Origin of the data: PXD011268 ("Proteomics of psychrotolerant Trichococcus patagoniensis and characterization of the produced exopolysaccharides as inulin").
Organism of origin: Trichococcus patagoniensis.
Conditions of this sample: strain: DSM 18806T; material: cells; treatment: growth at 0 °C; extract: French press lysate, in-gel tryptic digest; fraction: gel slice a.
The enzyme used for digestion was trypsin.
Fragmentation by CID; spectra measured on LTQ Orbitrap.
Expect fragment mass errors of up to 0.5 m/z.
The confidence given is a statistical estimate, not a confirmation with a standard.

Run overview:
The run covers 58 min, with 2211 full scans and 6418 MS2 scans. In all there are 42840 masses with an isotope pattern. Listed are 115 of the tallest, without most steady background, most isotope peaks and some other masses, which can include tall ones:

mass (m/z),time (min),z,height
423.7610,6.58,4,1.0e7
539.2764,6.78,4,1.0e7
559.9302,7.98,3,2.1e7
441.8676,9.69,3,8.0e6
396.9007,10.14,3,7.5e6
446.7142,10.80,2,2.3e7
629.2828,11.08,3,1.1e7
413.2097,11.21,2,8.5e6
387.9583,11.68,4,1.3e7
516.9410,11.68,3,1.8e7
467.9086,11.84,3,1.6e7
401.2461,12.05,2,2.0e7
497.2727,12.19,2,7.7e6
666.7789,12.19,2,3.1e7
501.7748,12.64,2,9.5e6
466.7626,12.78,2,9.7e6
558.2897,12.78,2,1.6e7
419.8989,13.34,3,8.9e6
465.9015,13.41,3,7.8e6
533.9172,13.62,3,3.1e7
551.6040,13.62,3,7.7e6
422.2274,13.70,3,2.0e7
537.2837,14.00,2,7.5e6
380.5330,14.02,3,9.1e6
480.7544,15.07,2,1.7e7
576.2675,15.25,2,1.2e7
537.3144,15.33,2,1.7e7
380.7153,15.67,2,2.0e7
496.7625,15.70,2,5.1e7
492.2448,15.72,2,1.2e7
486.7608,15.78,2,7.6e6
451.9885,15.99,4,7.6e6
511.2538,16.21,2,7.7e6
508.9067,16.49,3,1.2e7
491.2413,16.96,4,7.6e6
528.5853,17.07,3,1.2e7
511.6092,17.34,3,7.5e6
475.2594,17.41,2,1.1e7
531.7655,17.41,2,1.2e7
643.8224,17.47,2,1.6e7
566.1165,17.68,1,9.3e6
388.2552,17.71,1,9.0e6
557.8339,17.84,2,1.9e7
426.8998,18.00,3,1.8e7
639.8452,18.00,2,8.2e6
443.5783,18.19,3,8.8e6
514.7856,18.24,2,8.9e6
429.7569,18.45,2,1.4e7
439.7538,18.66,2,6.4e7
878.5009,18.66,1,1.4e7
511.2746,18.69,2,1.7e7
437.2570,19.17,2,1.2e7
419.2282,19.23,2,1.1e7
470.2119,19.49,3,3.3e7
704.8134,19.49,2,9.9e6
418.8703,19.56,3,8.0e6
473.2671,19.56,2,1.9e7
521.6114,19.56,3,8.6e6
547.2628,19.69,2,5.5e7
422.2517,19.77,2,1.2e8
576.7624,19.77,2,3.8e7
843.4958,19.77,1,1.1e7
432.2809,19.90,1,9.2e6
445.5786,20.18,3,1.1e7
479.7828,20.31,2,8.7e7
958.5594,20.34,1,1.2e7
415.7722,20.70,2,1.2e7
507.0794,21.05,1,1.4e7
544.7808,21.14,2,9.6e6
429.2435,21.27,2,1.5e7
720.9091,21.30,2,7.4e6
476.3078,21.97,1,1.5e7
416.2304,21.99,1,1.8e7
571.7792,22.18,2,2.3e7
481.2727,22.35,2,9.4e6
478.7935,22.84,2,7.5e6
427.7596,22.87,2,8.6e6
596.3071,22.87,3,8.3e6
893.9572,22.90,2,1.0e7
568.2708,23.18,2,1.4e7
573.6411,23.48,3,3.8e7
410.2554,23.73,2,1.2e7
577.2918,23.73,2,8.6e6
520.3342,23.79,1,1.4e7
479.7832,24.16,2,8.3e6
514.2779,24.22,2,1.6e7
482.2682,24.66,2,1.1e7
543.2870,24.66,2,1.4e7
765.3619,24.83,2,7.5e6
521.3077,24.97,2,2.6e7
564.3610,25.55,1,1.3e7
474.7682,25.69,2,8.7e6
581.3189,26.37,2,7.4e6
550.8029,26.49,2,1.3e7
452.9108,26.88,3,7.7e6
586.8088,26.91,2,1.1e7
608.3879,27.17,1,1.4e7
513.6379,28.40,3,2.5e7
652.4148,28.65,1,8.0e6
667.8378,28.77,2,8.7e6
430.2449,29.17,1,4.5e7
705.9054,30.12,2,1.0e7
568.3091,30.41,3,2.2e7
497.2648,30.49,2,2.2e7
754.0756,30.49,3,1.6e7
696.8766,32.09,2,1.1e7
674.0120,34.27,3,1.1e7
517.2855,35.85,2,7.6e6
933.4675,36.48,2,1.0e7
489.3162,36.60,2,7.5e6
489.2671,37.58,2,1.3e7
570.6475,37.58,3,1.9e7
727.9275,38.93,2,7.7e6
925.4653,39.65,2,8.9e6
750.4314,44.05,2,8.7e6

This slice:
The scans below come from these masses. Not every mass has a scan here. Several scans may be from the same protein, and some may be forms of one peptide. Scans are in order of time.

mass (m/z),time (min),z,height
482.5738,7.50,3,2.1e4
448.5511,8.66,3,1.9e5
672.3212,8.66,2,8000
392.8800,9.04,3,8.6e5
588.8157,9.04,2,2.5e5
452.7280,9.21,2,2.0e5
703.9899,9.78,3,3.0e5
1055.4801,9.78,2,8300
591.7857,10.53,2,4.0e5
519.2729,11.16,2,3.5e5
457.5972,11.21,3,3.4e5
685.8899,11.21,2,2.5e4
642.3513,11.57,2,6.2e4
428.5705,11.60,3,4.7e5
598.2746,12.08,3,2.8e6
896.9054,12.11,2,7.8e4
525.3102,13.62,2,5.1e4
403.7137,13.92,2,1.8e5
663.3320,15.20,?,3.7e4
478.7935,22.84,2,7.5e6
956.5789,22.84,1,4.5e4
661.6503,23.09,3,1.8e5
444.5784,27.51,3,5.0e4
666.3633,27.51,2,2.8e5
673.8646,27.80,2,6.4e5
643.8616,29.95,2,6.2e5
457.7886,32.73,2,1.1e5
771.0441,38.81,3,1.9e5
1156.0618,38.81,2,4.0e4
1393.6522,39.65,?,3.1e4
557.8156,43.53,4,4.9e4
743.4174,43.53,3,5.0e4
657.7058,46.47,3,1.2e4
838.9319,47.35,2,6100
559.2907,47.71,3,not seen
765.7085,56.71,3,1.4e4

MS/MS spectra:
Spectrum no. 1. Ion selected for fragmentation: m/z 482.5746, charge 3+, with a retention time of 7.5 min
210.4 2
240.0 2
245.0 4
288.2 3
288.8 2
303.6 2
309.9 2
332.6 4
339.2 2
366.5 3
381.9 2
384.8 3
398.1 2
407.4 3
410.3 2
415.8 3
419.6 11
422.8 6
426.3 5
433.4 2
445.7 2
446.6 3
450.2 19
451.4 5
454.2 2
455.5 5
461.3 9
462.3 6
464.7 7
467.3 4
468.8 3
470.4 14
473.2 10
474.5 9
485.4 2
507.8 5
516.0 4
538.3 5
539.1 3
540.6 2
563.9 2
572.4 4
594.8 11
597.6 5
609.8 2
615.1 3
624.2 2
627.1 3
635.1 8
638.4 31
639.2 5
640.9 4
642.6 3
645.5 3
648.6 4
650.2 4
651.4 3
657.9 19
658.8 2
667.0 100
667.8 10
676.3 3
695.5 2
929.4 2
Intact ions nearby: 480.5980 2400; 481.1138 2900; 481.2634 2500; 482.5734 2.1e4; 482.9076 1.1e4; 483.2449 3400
Ion assignments: -
Likeliest peptide: not identified

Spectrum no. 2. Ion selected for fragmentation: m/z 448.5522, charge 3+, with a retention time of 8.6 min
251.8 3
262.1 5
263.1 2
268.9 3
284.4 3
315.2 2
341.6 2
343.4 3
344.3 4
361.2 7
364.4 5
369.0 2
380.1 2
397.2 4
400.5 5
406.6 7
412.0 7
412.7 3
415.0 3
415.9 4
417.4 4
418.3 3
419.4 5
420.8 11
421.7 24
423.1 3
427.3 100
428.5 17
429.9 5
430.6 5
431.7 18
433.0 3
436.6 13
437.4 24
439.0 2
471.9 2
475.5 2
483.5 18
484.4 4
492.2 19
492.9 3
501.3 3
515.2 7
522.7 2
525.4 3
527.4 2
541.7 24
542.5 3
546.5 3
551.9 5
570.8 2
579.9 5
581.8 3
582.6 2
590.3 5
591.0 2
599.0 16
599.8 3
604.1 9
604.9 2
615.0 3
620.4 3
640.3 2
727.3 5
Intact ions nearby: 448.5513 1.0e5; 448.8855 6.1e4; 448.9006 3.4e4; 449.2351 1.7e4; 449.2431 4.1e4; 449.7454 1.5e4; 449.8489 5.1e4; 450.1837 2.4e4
Ion assignments: y9^2+ = 541.7 | y8^2+ = 492.2 | y10^2+ = 599.0 | b3 = 361.2 | b2 = 262.1 | y3 = 397.2 | y4 = 525.4 | y5 = 640.3
Likeliest peptide: M(ox)NVQQSDQLHK (firm, 99%)
From: Nuclease SbcCD subunit C (C8U37_1232, A0A2T5IBM3)

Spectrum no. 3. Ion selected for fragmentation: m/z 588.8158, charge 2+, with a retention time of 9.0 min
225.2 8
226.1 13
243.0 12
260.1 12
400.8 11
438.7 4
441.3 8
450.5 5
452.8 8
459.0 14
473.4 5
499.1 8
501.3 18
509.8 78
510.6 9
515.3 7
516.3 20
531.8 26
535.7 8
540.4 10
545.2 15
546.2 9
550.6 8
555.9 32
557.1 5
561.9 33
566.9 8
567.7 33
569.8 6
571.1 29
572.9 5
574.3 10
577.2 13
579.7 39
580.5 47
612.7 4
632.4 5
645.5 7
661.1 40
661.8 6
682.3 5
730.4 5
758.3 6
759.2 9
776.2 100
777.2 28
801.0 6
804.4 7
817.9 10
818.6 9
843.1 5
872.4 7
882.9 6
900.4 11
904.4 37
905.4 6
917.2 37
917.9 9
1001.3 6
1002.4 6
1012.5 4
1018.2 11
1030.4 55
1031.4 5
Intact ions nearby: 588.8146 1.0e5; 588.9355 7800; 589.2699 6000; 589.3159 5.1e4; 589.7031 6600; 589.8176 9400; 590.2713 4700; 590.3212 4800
Ion assignments: y7 = 776.2 | y9^2+ = 509.8 | b10 = 1030.4 | prec-NH3^2+ = 580.5 | y6 = 661.1 | prec-H2O^2+ = 579.7 | y8 = 904.4 | b9 = 917.2 | y7 iso1 = 777.2 | y10^2+ = 545.2 | y2-NH3 = 243.0 | y2 = 260.1 | y9 = 1018.2 | b9-NH3 = 900.4 | b8 = 817.9 | y5 = 574.3 | y7-NH3 = 759.2 | b5-NH3 = 499.1 | y8^2+ = 452.8 | y7-H2O = 758.3 | b8-NH3 = 801.0 | y8 iso1 = 905.4 | y9-NH3 = 1001.3 | b10 iso1 = 1031.4 | b10-H2O = 1012.5
Likeliest peptide: SANKDSTNVIK (firm, 99%)
From: Large ribosomal subunit assembly factor BipA (bipA, A0A2T5IRC9)

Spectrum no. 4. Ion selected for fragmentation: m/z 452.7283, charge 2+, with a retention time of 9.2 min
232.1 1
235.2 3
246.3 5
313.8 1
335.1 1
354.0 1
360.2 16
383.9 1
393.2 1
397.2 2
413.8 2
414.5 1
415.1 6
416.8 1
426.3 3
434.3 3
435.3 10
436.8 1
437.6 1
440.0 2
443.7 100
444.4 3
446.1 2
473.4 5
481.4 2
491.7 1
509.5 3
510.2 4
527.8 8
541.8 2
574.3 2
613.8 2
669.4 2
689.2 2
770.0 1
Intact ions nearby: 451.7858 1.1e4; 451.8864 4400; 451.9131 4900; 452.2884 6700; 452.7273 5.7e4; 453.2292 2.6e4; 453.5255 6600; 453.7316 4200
Ion assignments: prec-H2O^2+ = 443.7 | y3 = 360.2 | b4-NH3 = 415.1 | y4 = 473.4 | y2 = 246.3 | y6 = 689.2
Likeliest peptide: QSDTLNAR (firm, 99%)
From: Large ribosomal subunit assembly factor BipA (bipA, A0A2T5IRC9)

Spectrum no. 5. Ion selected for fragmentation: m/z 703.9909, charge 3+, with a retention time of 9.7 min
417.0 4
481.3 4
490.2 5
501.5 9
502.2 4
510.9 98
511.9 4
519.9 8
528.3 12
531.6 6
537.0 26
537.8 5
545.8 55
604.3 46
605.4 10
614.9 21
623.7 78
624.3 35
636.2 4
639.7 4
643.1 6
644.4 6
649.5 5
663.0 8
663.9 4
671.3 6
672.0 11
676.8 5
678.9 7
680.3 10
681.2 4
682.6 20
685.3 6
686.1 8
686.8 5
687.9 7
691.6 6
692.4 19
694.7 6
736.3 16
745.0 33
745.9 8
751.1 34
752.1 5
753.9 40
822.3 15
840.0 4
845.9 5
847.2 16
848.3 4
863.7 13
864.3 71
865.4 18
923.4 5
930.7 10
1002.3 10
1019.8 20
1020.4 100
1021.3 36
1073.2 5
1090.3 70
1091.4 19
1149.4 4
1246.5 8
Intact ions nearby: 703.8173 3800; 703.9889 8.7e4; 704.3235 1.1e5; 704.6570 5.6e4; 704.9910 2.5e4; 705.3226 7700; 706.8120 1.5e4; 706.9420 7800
Ion assignments: y10 = 1020.4 | y10^2+ = 510.9 | y12^2+ = 623.7 | b7 = 864.3 | b9 = 1090.3 | b9^2+ = 545.8 | y6 = 604.3 | b13^2+ = 753.9 | y10 iso1 = 1021.3 | y7 = 751.1 | y14^2+ = 745.0 | b9 iso1 = 1091.4 | b7 iso1 = 865.4 | b6 = 736.3 | b7-NH3 = 847.2 | y8 = 822.3 | y6 iso1 = 605.4 | y17^2+ = 930.7 | b12^2+ = 680.3 | y12 = 1246.5 | y13^2+ = 687.9 | b15^2+ = 845.9 | y9 = 923.4 | y5-NH3 = 490.2 | y7 iso1 = 752.1 | b7-NH3 iso1 = 848.3 | b8^2+ = 481.3 | y11 = 1149.4
Likeliest peptide: YSNKENQPEPTAM(ox)PSSGTR (firm, 99%)
From: Transcriptional regulatory protein LevR (C8U37_10880, A0A2T5IL34)

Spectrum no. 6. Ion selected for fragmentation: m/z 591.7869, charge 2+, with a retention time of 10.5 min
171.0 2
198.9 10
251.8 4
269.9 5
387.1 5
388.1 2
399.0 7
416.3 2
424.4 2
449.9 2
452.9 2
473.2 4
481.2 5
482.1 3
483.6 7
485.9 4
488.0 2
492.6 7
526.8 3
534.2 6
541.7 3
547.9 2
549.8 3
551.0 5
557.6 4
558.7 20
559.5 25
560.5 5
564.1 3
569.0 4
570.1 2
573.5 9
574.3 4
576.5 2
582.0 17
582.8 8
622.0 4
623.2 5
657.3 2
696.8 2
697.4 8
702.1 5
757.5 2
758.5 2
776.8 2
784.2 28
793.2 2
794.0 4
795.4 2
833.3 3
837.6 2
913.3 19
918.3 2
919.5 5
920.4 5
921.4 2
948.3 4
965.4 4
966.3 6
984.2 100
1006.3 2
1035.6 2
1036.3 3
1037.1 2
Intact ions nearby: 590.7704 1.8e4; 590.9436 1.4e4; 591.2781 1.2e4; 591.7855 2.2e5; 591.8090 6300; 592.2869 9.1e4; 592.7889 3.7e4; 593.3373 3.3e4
Ion assignments: y9 = 984.2 | y7 = 784.2 | y8 = 913.3 | b2 = 198.9 | y6 = 697.4 | b4 = 399.0 | y9^2+ = 492.6 | y9-H2O = 966.3 | y4 = 481.2 | b3 = 269.9 | b7 = 702.1 | b5 = 485.9 | b6-H2O = 569.0 | b10 = 1036.3 | b6-H2O iso1 = 570.1
Likeliest peptide: VVAESTDGNYK (firm, 99%)
From: Peptidoglycan hydrolase (C8U37_102150, A0A2T5IQD6)

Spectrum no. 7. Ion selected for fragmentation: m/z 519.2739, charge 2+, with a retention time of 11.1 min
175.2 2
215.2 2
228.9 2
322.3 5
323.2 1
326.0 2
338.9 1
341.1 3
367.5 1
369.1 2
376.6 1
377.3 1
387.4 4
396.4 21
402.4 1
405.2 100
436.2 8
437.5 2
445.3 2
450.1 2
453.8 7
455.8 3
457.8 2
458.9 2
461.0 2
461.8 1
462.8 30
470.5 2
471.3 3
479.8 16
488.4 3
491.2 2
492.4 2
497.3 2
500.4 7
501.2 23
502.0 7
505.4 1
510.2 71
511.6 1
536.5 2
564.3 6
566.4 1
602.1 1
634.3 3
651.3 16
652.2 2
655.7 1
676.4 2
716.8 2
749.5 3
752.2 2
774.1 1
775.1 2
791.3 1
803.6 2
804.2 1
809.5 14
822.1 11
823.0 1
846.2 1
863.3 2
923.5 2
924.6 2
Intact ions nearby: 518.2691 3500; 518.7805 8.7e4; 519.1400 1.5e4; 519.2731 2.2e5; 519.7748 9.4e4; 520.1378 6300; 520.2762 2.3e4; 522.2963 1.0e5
Ion assignments: y7^2+ = 405.2 | prec-H2O^2+ = 510.2 | y8^2+ = 462.8 | y7-H2O^2+ = 396.4 | y5 = 651.3 | y7 = 809.5 | y3 = 436.2 | y4 = 564.3 | y2 = 322.3 | b4 = 387.4 | y5-NH3 = 634.3 | y8 = 924.6 | y5 iso1 = 652.2
Likeliest peptide: LDGTSKNFR (firm, 99%)
From: Large ribosomal subunit assembly factor BipA (bipA, A0A2T5IRC9)

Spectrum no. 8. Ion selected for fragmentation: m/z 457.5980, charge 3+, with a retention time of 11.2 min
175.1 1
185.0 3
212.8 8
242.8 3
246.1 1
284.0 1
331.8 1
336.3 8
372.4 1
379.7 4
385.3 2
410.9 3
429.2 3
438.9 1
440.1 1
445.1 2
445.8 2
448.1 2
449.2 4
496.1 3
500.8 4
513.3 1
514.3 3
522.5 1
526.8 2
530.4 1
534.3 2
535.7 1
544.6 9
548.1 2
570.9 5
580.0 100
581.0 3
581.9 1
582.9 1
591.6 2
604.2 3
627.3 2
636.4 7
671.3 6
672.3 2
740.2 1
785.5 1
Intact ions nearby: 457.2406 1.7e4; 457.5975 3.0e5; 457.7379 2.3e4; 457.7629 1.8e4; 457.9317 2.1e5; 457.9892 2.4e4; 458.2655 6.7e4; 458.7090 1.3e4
Ion assignments: y12^2+ = 580.0 | y11^2+ = 544.6 | b2 = 212.8 | y13^2+ = 636.4 | b8^2+ = 379.7 | y10^2+ = 500.8 | y5 = 514.3 | y7^2+ = 385.3
Likeliest peptide: VLASGSSRVPAAQK (firm, 99%)
From: Transcriptional regulatory protein LevR (C8U37_10880, A0A2T5IL34)

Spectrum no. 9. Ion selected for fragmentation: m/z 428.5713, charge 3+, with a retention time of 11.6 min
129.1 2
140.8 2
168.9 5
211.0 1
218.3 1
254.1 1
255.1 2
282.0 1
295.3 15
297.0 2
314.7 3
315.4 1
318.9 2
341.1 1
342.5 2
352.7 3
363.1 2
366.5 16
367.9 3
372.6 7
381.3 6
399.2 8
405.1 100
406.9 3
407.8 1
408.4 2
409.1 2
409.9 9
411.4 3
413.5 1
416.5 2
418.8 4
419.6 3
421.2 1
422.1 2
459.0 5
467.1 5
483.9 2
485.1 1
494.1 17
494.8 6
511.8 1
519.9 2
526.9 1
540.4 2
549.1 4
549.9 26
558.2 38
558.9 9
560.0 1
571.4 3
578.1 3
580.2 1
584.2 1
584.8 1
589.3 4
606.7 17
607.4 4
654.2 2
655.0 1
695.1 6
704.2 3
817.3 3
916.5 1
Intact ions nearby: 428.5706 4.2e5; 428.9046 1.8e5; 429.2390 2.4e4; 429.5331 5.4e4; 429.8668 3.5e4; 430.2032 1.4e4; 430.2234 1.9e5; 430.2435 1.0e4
Ion assignments: y11^3+ = 405.1 | y10^2+ = 558.2 | y10-NH3^2+ = 549.9 | y9^2+ = 494.1 | y11^2+ = 606.7 | y10-H2O^3+ = 366.5 | y5^2+ = 295.3 | b7 = 695.1 | b2 = 168.9 | b5 = 467.1 | y5 = 589.3 | b4 = 367.9 | y6^2+ = 352.7 | y7 = 817.3 | y6 = 704.2
Likeliest peptide: APQAVIDGEKQK (firm, 99%)
From: Valine--tRNA ligase (valS, A0A2T5IR62)

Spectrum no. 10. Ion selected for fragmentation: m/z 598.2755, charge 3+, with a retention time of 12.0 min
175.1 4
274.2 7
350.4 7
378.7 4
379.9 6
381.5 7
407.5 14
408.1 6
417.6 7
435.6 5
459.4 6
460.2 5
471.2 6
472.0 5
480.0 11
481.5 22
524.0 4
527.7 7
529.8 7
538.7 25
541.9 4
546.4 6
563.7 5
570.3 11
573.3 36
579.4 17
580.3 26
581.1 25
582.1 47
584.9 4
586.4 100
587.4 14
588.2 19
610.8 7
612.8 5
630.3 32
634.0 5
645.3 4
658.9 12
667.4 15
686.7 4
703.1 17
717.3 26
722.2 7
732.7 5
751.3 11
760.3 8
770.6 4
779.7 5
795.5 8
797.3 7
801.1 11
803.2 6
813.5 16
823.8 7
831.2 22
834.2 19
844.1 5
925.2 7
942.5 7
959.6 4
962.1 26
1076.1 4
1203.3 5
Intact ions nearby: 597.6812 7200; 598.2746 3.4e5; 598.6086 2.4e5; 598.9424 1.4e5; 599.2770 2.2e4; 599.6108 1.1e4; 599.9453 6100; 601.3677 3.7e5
Ion assignments: b10^2+ = 582.1 | y5 = 573.3 | y6 = 630.3 | b8 = 962.1 | y7 = 717.3 | b9^2+ = 538.7 | y8 = 831.2 | b8^2+ = 481.5 | b5 = 588.2 | b7 = 834.2 | b6 = 703.1 | y12^2+ = 667.4 | b12-H2O^2+ or y12-NH3^2+ = 658.9 | b14-H2O^2+ = 751.3 | y9^2+ = 480.0 | b15-H2O^2+ or b15-NH3^2+ = 801.1 | b14^2+ = 760.3 | b7^2+ = 417.6 | b11^2+ = 610.8 | y14^2+ = 797.3 | y2 = 274.2 | y13^2+ = 732.7 | y1 = 175.1
Likeliest peptide: KAEMQDMQNSGNGQVR (firm, 99%)
From: Large ribosomal subunit assembly factor BipA (bipA, A0A2T5IRC9)

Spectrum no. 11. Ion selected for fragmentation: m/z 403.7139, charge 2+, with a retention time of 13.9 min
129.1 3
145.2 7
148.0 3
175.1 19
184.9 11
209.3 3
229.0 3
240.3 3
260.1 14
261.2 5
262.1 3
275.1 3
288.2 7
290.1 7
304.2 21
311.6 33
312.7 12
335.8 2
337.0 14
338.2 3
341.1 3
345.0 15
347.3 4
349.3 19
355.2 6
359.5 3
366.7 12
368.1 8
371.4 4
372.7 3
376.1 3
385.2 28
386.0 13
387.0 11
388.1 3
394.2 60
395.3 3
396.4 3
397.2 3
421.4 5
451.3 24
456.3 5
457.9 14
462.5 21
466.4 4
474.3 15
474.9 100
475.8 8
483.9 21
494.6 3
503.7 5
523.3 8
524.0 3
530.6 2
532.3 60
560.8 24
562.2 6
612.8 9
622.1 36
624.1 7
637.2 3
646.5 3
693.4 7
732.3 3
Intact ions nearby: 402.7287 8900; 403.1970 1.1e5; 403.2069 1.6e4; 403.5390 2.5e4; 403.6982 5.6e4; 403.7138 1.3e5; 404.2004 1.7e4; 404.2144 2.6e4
Ion assignments: -
Likeliest peptide: no peptide assigned

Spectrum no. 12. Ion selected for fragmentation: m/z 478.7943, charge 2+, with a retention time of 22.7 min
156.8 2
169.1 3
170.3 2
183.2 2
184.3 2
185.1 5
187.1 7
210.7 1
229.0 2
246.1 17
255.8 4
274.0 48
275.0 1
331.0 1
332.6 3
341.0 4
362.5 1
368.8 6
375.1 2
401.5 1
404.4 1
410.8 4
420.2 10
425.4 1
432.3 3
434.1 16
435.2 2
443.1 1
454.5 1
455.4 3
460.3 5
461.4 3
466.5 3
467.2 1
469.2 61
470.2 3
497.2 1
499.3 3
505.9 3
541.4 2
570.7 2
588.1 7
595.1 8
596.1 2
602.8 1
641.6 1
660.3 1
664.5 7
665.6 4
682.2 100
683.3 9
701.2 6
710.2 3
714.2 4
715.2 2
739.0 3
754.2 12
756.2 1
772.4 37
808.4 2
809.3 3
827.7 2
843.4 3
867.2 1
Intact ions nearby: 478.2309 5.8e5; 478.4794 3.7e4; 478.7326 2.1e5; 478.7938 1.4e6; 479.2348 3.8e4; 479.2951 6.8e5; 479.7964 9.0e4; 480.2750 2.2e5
Ion assignments: y7 = 772.4 | b8^2+ = 434.1 | b7 = 754.2 | y5 = 588.1 | y6 = 701.2 | y8 = 843.4 | a2 = 156.8
Likeliest peptide: IAALKEQLA (firm, 99%)
From: Valine--tRNA ligase (valS, A0A2T5IR62)

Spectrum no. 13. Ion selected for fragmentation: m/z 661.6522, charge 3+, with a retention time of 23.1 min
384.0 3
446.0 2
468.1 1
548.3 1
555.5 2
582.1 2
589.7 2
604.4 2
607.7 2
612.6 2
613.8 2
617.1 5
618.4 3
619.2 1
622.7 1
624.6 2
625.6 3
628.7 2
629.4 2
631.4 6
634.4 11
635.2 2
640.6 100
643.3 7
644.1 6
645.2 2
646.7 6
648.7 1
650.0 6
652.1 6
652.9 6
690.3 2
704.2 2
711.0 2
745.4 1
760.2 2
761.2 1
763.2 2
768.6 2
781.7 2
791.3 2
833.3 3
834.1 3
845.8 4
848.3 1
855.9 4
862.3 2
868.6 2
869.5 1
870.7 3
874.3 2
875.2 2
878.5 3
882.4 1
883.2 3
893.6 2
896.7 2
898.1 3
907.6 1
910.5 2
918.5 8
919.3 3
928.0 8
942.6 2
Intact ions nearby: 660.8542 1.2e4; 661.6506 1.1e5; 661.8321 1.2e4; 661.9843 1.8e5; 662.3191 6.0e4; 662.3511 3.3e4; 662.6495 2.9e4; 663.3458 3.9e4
Ion assignments: -
Likeliest peptide: none found

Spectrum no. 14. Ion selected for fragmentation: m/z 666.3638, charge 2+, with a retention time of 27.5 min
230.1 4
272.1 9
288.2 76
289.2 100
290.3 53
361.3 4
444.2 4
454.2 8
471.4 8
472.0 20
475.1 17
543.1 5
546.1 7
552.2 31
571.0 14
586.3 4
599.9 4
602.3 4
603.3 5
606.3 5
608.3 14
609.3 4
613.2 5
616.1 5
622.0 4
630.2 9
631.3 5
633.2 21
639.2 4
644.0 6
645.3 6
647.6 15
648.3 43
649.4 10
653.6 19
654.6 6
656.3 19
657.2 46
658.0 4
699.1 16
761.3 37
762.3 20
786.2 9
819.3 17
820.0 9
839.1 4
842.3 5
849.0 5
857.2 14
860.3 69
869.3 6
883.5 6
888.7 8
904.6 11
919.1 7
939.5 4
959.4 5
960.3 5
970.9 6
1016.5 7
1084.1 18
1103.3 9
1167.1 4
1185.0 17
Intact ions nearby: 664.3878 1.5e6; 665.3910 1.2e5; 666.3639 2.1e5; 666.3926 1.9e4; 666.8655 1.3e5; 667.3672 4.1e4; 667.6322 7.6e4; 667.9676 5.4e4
Ion assignments: y8 = 860.3 | prec-H2O^2+ = 657.2 | y7 = 761.3 | y11^2+ = 552.2 | y6 = 633.2 | y7 iso1 = 762.3 | b5 = 472.0 | y4 = 475.1 | b7 = 699.1 | b6 = 571.0 | b9 = 857.2 | y11 = 1103.3 | b8 = 786.2 | y5 = 546.1 | y10 = 1016.5 | y9 = 959.4 | y6-NH3 = 616.1 | y8-H2O = 842.3
Likeliest peptide: DISGVVQSANLTK (firm, 99%)
From: DNA translocase FtsK (C8U37_10727, A0A2T5ILK2)

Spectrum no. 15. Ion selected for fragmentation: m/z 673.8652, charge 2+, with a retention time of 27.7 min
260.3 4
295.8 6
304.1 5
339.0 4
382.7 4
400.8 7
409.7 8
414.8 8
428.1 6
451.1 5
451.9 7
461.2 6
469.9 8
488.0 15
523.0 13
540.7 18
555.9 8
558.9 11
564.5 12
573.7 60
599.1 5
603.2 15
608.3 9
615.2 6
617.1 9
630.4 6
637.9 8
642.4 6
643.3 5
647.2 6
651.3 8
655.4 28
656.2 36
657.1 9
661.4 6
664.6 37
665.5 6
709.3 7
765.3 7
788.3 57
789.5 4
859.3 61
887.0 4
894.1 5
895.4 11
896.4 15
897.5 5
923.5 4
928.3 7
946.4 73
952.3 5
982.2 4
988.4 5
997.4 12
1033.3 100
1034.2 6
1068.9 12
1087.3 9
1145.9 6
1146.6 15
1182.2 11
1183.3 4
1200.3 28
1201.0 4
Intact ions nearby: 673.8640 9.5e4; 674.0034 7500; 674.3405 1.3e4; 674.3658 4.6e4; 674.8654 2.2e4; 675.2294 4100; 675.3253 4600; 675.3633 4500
Ion assignments: y10 = 1033.3 | y9 = 946.4 | y8 = 859.3 | y11^2+ = 573.7 | y7 = 788.3 | prec-H2O^2+ = 664.6 | b7-NH3 or y6-H2O = 656.2 | b12 = 1200.3 | y5 = 603.2 | y4 or b5 = 488.0 | y11 = 1146.6 | b6 = 558.9 | y12^2+ = 617.1 | b11 = 1087.3 | y12-H2O^2+ = 608.3 | y9-H2O = 928.3 | y10 iso1 = 1034.2 | b10 = 988.4
Likeliest peptide: LSLSSANADEVIK (firm, 99%)
From: BREX system P-loop protein BrxC (C8U37_11465, A0A2T5IHR1)

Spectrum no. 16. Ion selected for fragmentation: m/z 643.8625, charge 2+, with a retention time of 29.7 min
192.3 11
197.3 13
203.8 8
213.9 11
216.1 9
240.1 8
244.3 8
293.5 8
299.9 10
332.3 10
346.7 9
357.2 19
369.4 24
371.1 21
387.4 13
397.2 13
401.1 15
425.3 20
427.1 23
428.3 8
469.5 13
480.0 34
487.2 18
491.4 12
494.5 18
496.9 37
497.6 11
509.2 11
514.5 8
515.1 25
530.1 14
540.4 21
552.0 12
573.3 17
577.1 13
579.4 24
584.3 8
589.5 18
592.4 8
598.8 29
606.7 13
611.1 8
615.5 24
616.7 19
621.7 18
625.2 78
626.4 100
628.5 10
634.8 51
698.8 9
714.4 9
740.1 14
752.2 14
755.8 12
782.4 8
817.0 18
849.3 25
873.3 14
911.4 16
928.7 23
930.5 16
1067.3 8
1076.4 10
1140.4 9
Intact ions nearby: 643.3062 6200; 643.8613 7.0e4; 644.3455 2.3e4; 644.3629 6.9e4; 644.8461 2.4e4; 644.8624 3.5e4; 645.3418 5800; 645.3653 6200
Ion assignments: -
Likeliest peptide: no reliable match

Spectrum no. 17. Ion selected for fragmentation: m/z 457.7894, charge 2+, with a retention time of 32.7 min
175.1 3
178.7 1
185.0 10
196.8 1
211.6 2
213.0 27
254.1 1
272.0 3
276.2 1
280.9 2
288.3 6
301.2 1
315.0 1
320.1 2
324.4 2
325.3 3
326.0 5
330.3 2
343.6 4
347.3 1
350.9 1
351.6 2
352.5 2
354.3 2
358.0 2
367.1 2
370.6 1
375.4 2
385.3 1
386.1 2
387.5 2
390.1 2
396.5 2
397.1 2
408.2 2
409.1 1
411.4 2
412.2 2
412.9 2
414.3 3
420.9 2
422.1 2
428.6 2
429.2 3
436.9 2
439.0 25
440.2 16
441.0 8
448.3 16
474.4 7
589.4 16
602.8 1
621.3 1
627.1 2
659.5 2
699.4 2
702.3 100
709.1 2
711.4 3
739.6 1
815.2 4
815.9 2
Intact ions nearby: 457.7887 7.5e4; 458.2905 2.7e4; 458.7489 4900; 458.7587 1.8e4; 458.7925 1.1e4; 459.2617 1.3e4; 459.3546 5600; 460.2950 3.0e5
Ion assignments: y6 = 702.3 | b2 = 213.0 | y5 = 589.4 | a2 = 185.0 | y4 = 474.4 | y2 = 288.3 | b3 = 326.0 | y7 = 815.2 | y1 = 175.1 | y6^2+ = 351.6
Likeliest peptide: VLLDSVIR (firm, 99%)
From: Nuclease SbcCD subunit C (C8U37_1232, A0A2T5IBM3)

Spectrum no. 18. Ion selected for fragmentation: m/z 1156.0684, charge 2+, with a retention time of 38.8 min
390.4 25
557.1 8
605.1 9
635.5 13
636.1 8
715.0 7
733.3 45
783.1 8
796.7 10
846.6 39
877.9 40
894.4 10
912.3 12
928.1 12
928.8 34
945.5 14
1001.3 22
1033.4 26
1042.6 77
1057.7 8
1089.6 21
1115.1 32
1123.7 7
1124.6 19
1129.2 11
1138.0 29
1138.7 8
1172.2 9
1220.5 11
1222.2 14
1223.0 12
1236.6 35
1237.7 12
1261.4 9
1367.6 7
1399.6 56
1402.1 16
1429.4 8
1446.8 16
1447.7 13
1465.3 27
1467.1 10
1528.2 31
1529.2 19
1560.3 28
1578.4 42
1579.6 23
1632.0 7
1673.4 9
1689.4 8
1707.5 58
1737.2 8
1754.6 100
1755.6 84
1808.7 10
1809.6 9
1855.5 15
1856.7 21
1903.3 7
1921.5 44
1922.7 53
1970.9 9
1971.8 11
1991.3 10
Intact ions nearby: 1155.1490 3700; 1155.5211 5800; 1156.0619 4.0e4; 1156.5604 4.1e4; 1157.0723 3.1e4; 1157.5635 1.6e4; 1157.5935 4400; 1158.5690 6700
Ion assignments: y15 = 1754.6 | y15 iso1 = 1755.6 | y18^2+ = 1042.6 | b15 = 1707.5 | y12 = 1399.6 | b17 iso1 = 1922.7 | y6 = 733.3 | b17 = 1921.5 | b14 = 1578.4 | y15^2+ = 877.9 | y7 = 846.6 | y11 = 1236.6 | y16^2+ = 928.8 | y13 = 1528.2 | b13 = 1465.3 | y18-H2O^2+ = 1033.4 | y10 = 1089.6 | y13 iso1 = 1529.2 | y16 = 1855.5 | y8 = 945.5 | b10 = 1222.2 | y11 iso1 = 1237.7 | b8 = 912.3 | b10 iso1 = 1223.0 | y17 iso1 = 1971.8 | b8-H2O = 894.4 | b16 = 1808.7 | y17 = 1970.9 | b11-H2O = 1261.4 | b16 iso1 = 1809.6 | b6-H2O = 636.1 | b7 = 783.1 | b5 = 557.1 | b15-H2O = 1689.4 | y6-H2O = 715.0
Likeliest peptide: VQIDTPEEYM(ox)GSVIETISQR (firm, 99%)
From: Large ribosomal subunit assembly factor BipA (bipA, A0A2T5IRC9)

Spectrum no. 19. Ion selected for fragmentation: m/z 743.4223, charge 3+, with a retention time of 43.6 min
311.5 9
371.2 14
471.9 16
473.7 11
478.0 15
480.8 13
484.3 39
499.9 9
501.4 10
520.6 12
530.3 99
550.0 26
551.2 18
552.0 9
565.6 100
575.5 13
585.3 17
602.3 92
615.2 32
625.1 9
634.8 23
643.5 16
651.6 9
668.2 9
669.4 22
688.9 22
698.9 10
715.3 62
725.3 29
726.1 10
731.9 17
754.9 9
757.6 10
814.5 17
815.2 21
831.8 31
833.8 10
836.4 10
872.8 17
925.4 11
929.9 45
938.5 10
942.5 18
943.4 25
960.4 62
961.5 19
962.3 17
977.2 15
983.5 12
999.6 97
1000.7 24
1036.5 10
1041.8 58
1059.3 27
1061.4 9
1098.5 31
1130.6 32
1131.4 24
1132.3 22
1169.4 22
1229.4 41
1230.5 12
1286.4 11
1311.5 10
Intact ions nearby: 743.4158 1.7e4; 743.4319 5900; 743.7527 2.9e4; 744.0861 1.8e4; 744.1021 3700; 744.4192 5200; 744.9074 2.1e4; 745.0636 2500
Ion assignments: b10^2+ = 565.6 | b9^2+ = 530.3 | y9 = 999.6 | y5 = 602.3 | y6 = 715.3 | b8 = 960.4 | b19^2+ = 1041.8 | y17^2+ = 929.9 | b11 = 1229.4 | b4 = 484.3 | b10 = 1130.6 | b11^2+ = 615.2 | y10 = 1098.5 | y10^2+ or y15^3+ = 550.0 | b8-NH3 = 943.4 | y9 iso1 = 1000.7 | b10 iso1 = 1131.4 | y12^2+ or b12-H2O^2+ = 634.8 | b8 iso1 = 961.5 | y8 or b8-H2O = 942.5 | y11^2+ or y5-NH3 = 585.3 | y16^2+ = 872.8 | y7 = 814.5 | y8^2+ or b8-H2O^2+ = 471.9 | b18^2+ = 977.2 | b3 = 371.2 | b8^2+ = 480.8 | b11 iso1 = 1230.5 | y8-NH3 = 925.4 | y19^2+ = 1036.5 | b14^2+ = 757.6 | b6 = 668.2
Likeliest peptide: RVDIPSYEVAVGQVIGLREK (firm, 99%)
From: Small ribosomal subunit protein uS4 (rpsD, A0A2T5IR70)

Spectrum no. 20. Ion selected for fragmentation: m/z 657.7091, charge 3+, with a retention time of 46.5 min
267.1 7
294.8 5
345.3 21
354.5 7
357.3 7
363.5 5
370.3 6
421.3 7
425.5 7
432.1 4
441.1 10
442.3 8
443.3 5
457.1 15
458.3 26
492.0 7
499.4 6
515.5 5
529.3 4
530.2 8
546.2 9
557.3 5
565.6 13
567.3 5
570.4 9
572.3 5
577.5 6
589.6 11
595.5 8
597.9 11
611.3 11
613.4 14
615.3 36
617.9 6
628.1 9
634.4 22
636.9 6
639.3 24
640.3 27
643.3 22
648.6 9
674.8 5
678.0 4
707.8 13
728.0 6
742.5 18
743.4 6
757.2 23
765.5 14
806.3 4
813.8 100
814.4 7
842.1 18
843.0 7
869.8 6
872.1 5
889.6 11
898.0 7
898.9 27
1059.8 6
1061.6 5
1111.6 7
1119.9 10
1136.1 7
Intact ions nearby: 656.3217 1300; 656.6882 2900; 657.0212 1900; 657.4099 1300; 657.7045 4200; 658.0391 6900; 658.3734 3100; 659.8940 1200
Against scan 19, the neutral mass is about 257.14 Da lighter. The peaks in common include scan 19's b9^2+ and b11^2+. Shifted by that mass: scan 19's y5 to 345.3 (y3 here), y6 to 458.3 (y4 here), y9 to 742.5 (y7 here).
Ion assignments: b15^2+ = 813.8 | b11^2+ = 615.3 | a6 = 640.3 | b17^2+ or y17-H2O^2+ = 898.9 | y4 = 458.3 | y3 = 345.3 | y7 = 742.5 | y9^2+ = 457.1 | b13^2+ = 707.8 | b9^2+ = 530.2 | y8^2+ = 421.3 | y7 iso1 = 743.4
Likeliest peptide: RVDIPSYEVAVGQVIGLR (firm, 99%)
From: Small ribosomal subunit protein uS4 (rpsD, A0A2T5IR70)

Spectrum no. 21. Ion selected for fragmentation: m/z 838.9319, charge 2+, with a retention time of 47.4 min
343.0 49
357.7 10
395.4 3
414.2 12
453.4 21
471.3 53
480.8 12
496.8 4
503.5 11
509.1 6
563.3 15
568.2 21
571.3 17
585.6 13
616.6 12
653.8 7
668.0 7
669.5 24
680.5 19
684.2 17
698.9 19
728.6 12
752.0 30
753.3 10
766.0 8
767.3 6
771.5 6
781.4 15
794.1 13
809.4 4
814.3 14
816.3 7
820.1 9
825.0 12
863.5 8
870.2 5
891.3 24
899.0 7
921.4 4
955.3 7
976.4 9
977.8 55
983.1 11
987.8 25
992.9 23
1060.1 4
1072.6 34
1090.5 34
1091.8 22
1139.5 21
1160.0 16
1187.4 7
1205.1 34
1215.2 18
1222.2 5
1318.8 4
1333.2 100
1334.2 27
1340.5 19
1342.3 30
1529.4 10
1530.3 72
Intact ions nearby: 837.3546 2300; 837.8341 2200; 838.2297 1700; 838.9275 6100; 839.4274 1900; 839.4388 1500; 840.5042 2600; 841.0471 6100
Ion assignments: b11 = 1333.2 | y4 or b4 = 471.3 | y3 = 343.0 | y9 = 1090.5 | b11 iso1 = 1334.2 | b5-H2O = 568.2 | y7 = 814.3 | b13 = 1529.4
Likeliest peptide: DELLDLYDDIQPVK at M+1 (firm, 99%)
From: BREX system P-loop protein BrxC (C8U37_11465, A0A2T5IHR1)

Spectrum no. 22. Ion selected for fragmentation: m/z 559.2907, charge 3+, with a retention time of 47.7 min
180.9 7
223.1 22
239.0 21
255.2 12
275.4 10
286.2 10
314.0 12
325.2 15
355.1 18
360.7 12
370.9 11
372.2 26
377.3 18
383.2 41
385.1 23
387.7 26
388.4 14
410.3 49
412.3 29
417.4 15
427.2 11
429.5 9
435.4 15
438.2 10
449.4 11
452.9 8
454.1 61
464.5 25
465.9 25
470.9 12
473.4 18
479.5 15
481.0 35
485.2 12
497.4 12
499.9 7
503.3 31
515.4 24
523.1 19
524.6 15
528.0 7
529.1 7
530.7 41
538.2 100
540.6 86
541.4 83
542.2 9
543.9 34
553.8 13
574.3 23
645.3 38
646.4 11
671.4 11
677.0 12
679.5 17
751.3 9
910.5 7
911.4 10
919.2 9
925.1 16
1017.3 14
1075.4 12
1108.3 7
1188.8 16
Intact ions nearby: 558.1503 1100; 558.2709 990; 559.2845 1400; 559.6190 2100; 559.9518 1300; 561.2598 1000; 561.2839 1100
Ion assignments: -
Likeliest peptide: none found

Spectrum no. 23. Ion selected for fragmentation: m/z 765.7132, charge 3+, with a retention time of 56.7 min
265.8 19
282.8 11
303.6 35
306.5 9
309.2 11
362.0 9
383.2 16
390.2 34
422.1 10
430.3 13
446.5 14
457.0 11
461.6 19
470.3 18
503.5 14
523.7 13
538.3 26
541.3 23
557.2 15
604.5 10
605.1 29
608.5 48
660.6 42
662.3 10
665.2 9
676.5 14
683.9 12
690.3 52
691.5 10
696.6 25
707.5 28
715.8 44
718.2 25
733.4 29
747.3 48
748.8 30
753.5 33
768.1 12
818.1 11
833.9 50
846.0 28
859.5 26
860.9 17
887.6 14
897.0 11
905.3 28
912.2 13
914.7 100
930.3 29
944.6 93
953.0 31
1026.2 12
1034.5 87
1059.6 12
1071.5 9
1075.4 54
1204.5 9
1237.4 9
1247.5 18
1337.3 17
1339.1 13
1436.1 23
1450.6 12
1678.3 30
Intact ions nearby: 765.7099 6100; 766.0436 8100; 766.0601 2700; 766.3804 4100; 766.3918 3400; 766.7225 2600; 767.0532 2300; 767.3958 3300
Compared with scan 18, the neutral mass is about 16.00 Da lighter. Shared peaks include that scan's b5 and y6. Moved by the same mass, divided by the ion's charge: scan 18's y18^2+ to 1034.5.
Ion assignments: b17-H2O^2+ = 944.6 | y18^2+ = 1034.5 | b9 = 1075.4 | y3 = 390.2 | y6 = 733.4 | b9^2+ = 538.3 | y15-H2O^2+ = 860.9 | b5 = 557.2 | b8 or y16-NH3^2+ = 912.2 | b16^2+ = 897.0
Likeliest peptide: VQIDTPEEYMGSVIETISQR (firm, 99%)
From: Large ribosomal subunit assembly factor BipA (bipA, A0A2T5IRC9)

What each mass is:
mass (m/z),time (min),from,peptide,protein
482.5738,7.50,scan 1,not assigned,-
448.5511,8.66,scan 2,M(ox)NVQQSDQLHK,Nuclease SbcCD subunit C (A0A2T5IBM3)
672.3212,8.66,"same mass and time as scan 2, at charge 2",M(ox)NVQQSDQLHK,Nuclease SbcCD subunit C (A0A2T5IBM3)
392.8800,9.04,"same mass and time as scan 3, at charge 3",SANKDSTNVIK,bipA
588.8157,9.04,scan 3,SANKDSTNVIK,bipA
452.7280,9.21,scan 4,QSDTLNAR,bipA
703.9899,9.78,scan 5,YSNKENQPEPTAM(ox)PSSGTR,Transcriptional regulatory protein LevR (A0A2T5IL34)
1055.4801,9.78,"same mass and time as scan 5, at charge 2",YSNKENQPEPTAM(ox)PSSGTR,Transcriptional regulatory protein LevR (A0A2T5IL34)
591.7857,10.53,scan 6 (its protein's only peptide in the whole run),VVAESTDGNYK,Peptidoglycan hydrolase (A0A2T5IQD6) (rests on one peptide)
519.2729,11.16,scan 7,LDGTSKNFR,bipA
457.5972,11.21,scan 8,VLASGSSRVPAAQK,Transcriptional regulatory protein LevR (A0A2T5IL34)
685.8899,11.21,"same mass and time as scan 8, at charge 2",VLASGSSRVPAAQK,Transcriptional regulatory protein LevR (A0A2T5IL34)
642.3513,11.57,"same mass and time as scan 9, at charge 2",APQAVIDGEKQK,valS
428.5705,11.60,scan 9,APQAVIDGEKQK,valS
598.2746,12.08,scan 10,KAEMQDMQNSGNGQVR,bipA
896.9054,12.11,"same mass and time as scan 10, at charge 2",KAEMQDMQNSGNGQVR,bipA
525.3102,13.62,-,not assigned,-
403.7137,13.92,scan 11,not assigned,-
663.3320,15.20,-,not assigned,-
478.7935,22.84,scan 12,IAALKEQLA,valS
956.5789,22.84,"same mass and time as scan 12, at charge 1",IAALKEQLA,valS
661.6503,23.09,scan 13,not assigned,-
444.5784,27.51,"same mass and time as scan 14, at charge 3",DISGVVQSANLTK,DNA translocase FtsK (A0A2T5ILK2)
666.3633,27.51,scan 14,DISGVVQSANLTK,DNA translocase FtsK (A0A2T5ILK2)
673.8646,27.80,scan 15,LSLSSANADEVIK,BREX system P-loop protein BrxC (A0A2T5IHR1)
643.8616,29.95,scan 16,not assigned,-
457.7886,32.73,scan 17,VLLDSVIR,Nuclease SbcCD subunit C (A0A2T5IBM3)
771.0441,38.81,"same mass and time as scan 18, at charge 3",VQIDTPEEYM(ox)GSVIETISQR,bipA
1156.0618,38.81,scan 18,VQIDTPEEYM(ox)GSVIETISQR,bipA
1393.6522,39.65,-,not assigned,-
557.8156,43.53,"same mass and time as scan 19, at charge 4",RVDIPSYEVAVGQVIGLREK,rpsD
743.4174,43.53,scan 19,RVDIPSYEVAVGQVIGLREK,rpsD
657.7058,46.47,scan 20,RVDIPSYEVAVGQVIGLR,rpsD
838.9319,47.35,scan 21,DELLDLYDDIQPVK at M+1,BREX system P-loop protein BrxC (A0A2T5IHR1)
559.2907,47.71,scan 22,not assigned,-
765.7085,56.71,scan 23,VQIDTPEEYMGSVIETISQR,bipA

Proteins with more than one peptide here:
- Scans 2 and 17: 2 peptides of Nuclease SbcCD subunit C (C8U37_1232, A0A2T5IBM3). These scans cover residues 442-452 and 796-803 of its 1019 residues.
- Scans 3, 4, 7, 10, 18 and 23: 5 peptides of Large ribosomal subunit assembly factor BipA (bipA, A0A2T5IRC9). These scans cover residues 30-37, 246-254, 407-442 and 552-562 of its 612 residues.
- Scans 5 and 8: 2 peptides of Transcriptional regulatory protein LevR (C8U37_10880, A0A2T5IL34). These scans cover residues 85-117 of its 958 residues.
- Scans 9 and 12: 2 peptides of Valine--tRNA ligase (valS, A0A2T5IR62). These scans cover residues 848-859 and 874-882 of its 882 residues.
- Scans 15 and 21: 2 peptides of BREX system P-loop protein BrxC (C8U37_11465, A0A2T5IHR1). These scans cover residues 328-340 and 957-970 of its 1206 residues.
- Scans 19 and 20: 2 peptides of Small ribosomal subunit protein uS4 (rpsD, A0A2T5IR70). These scans cover residues 126-145 of its 203 residues.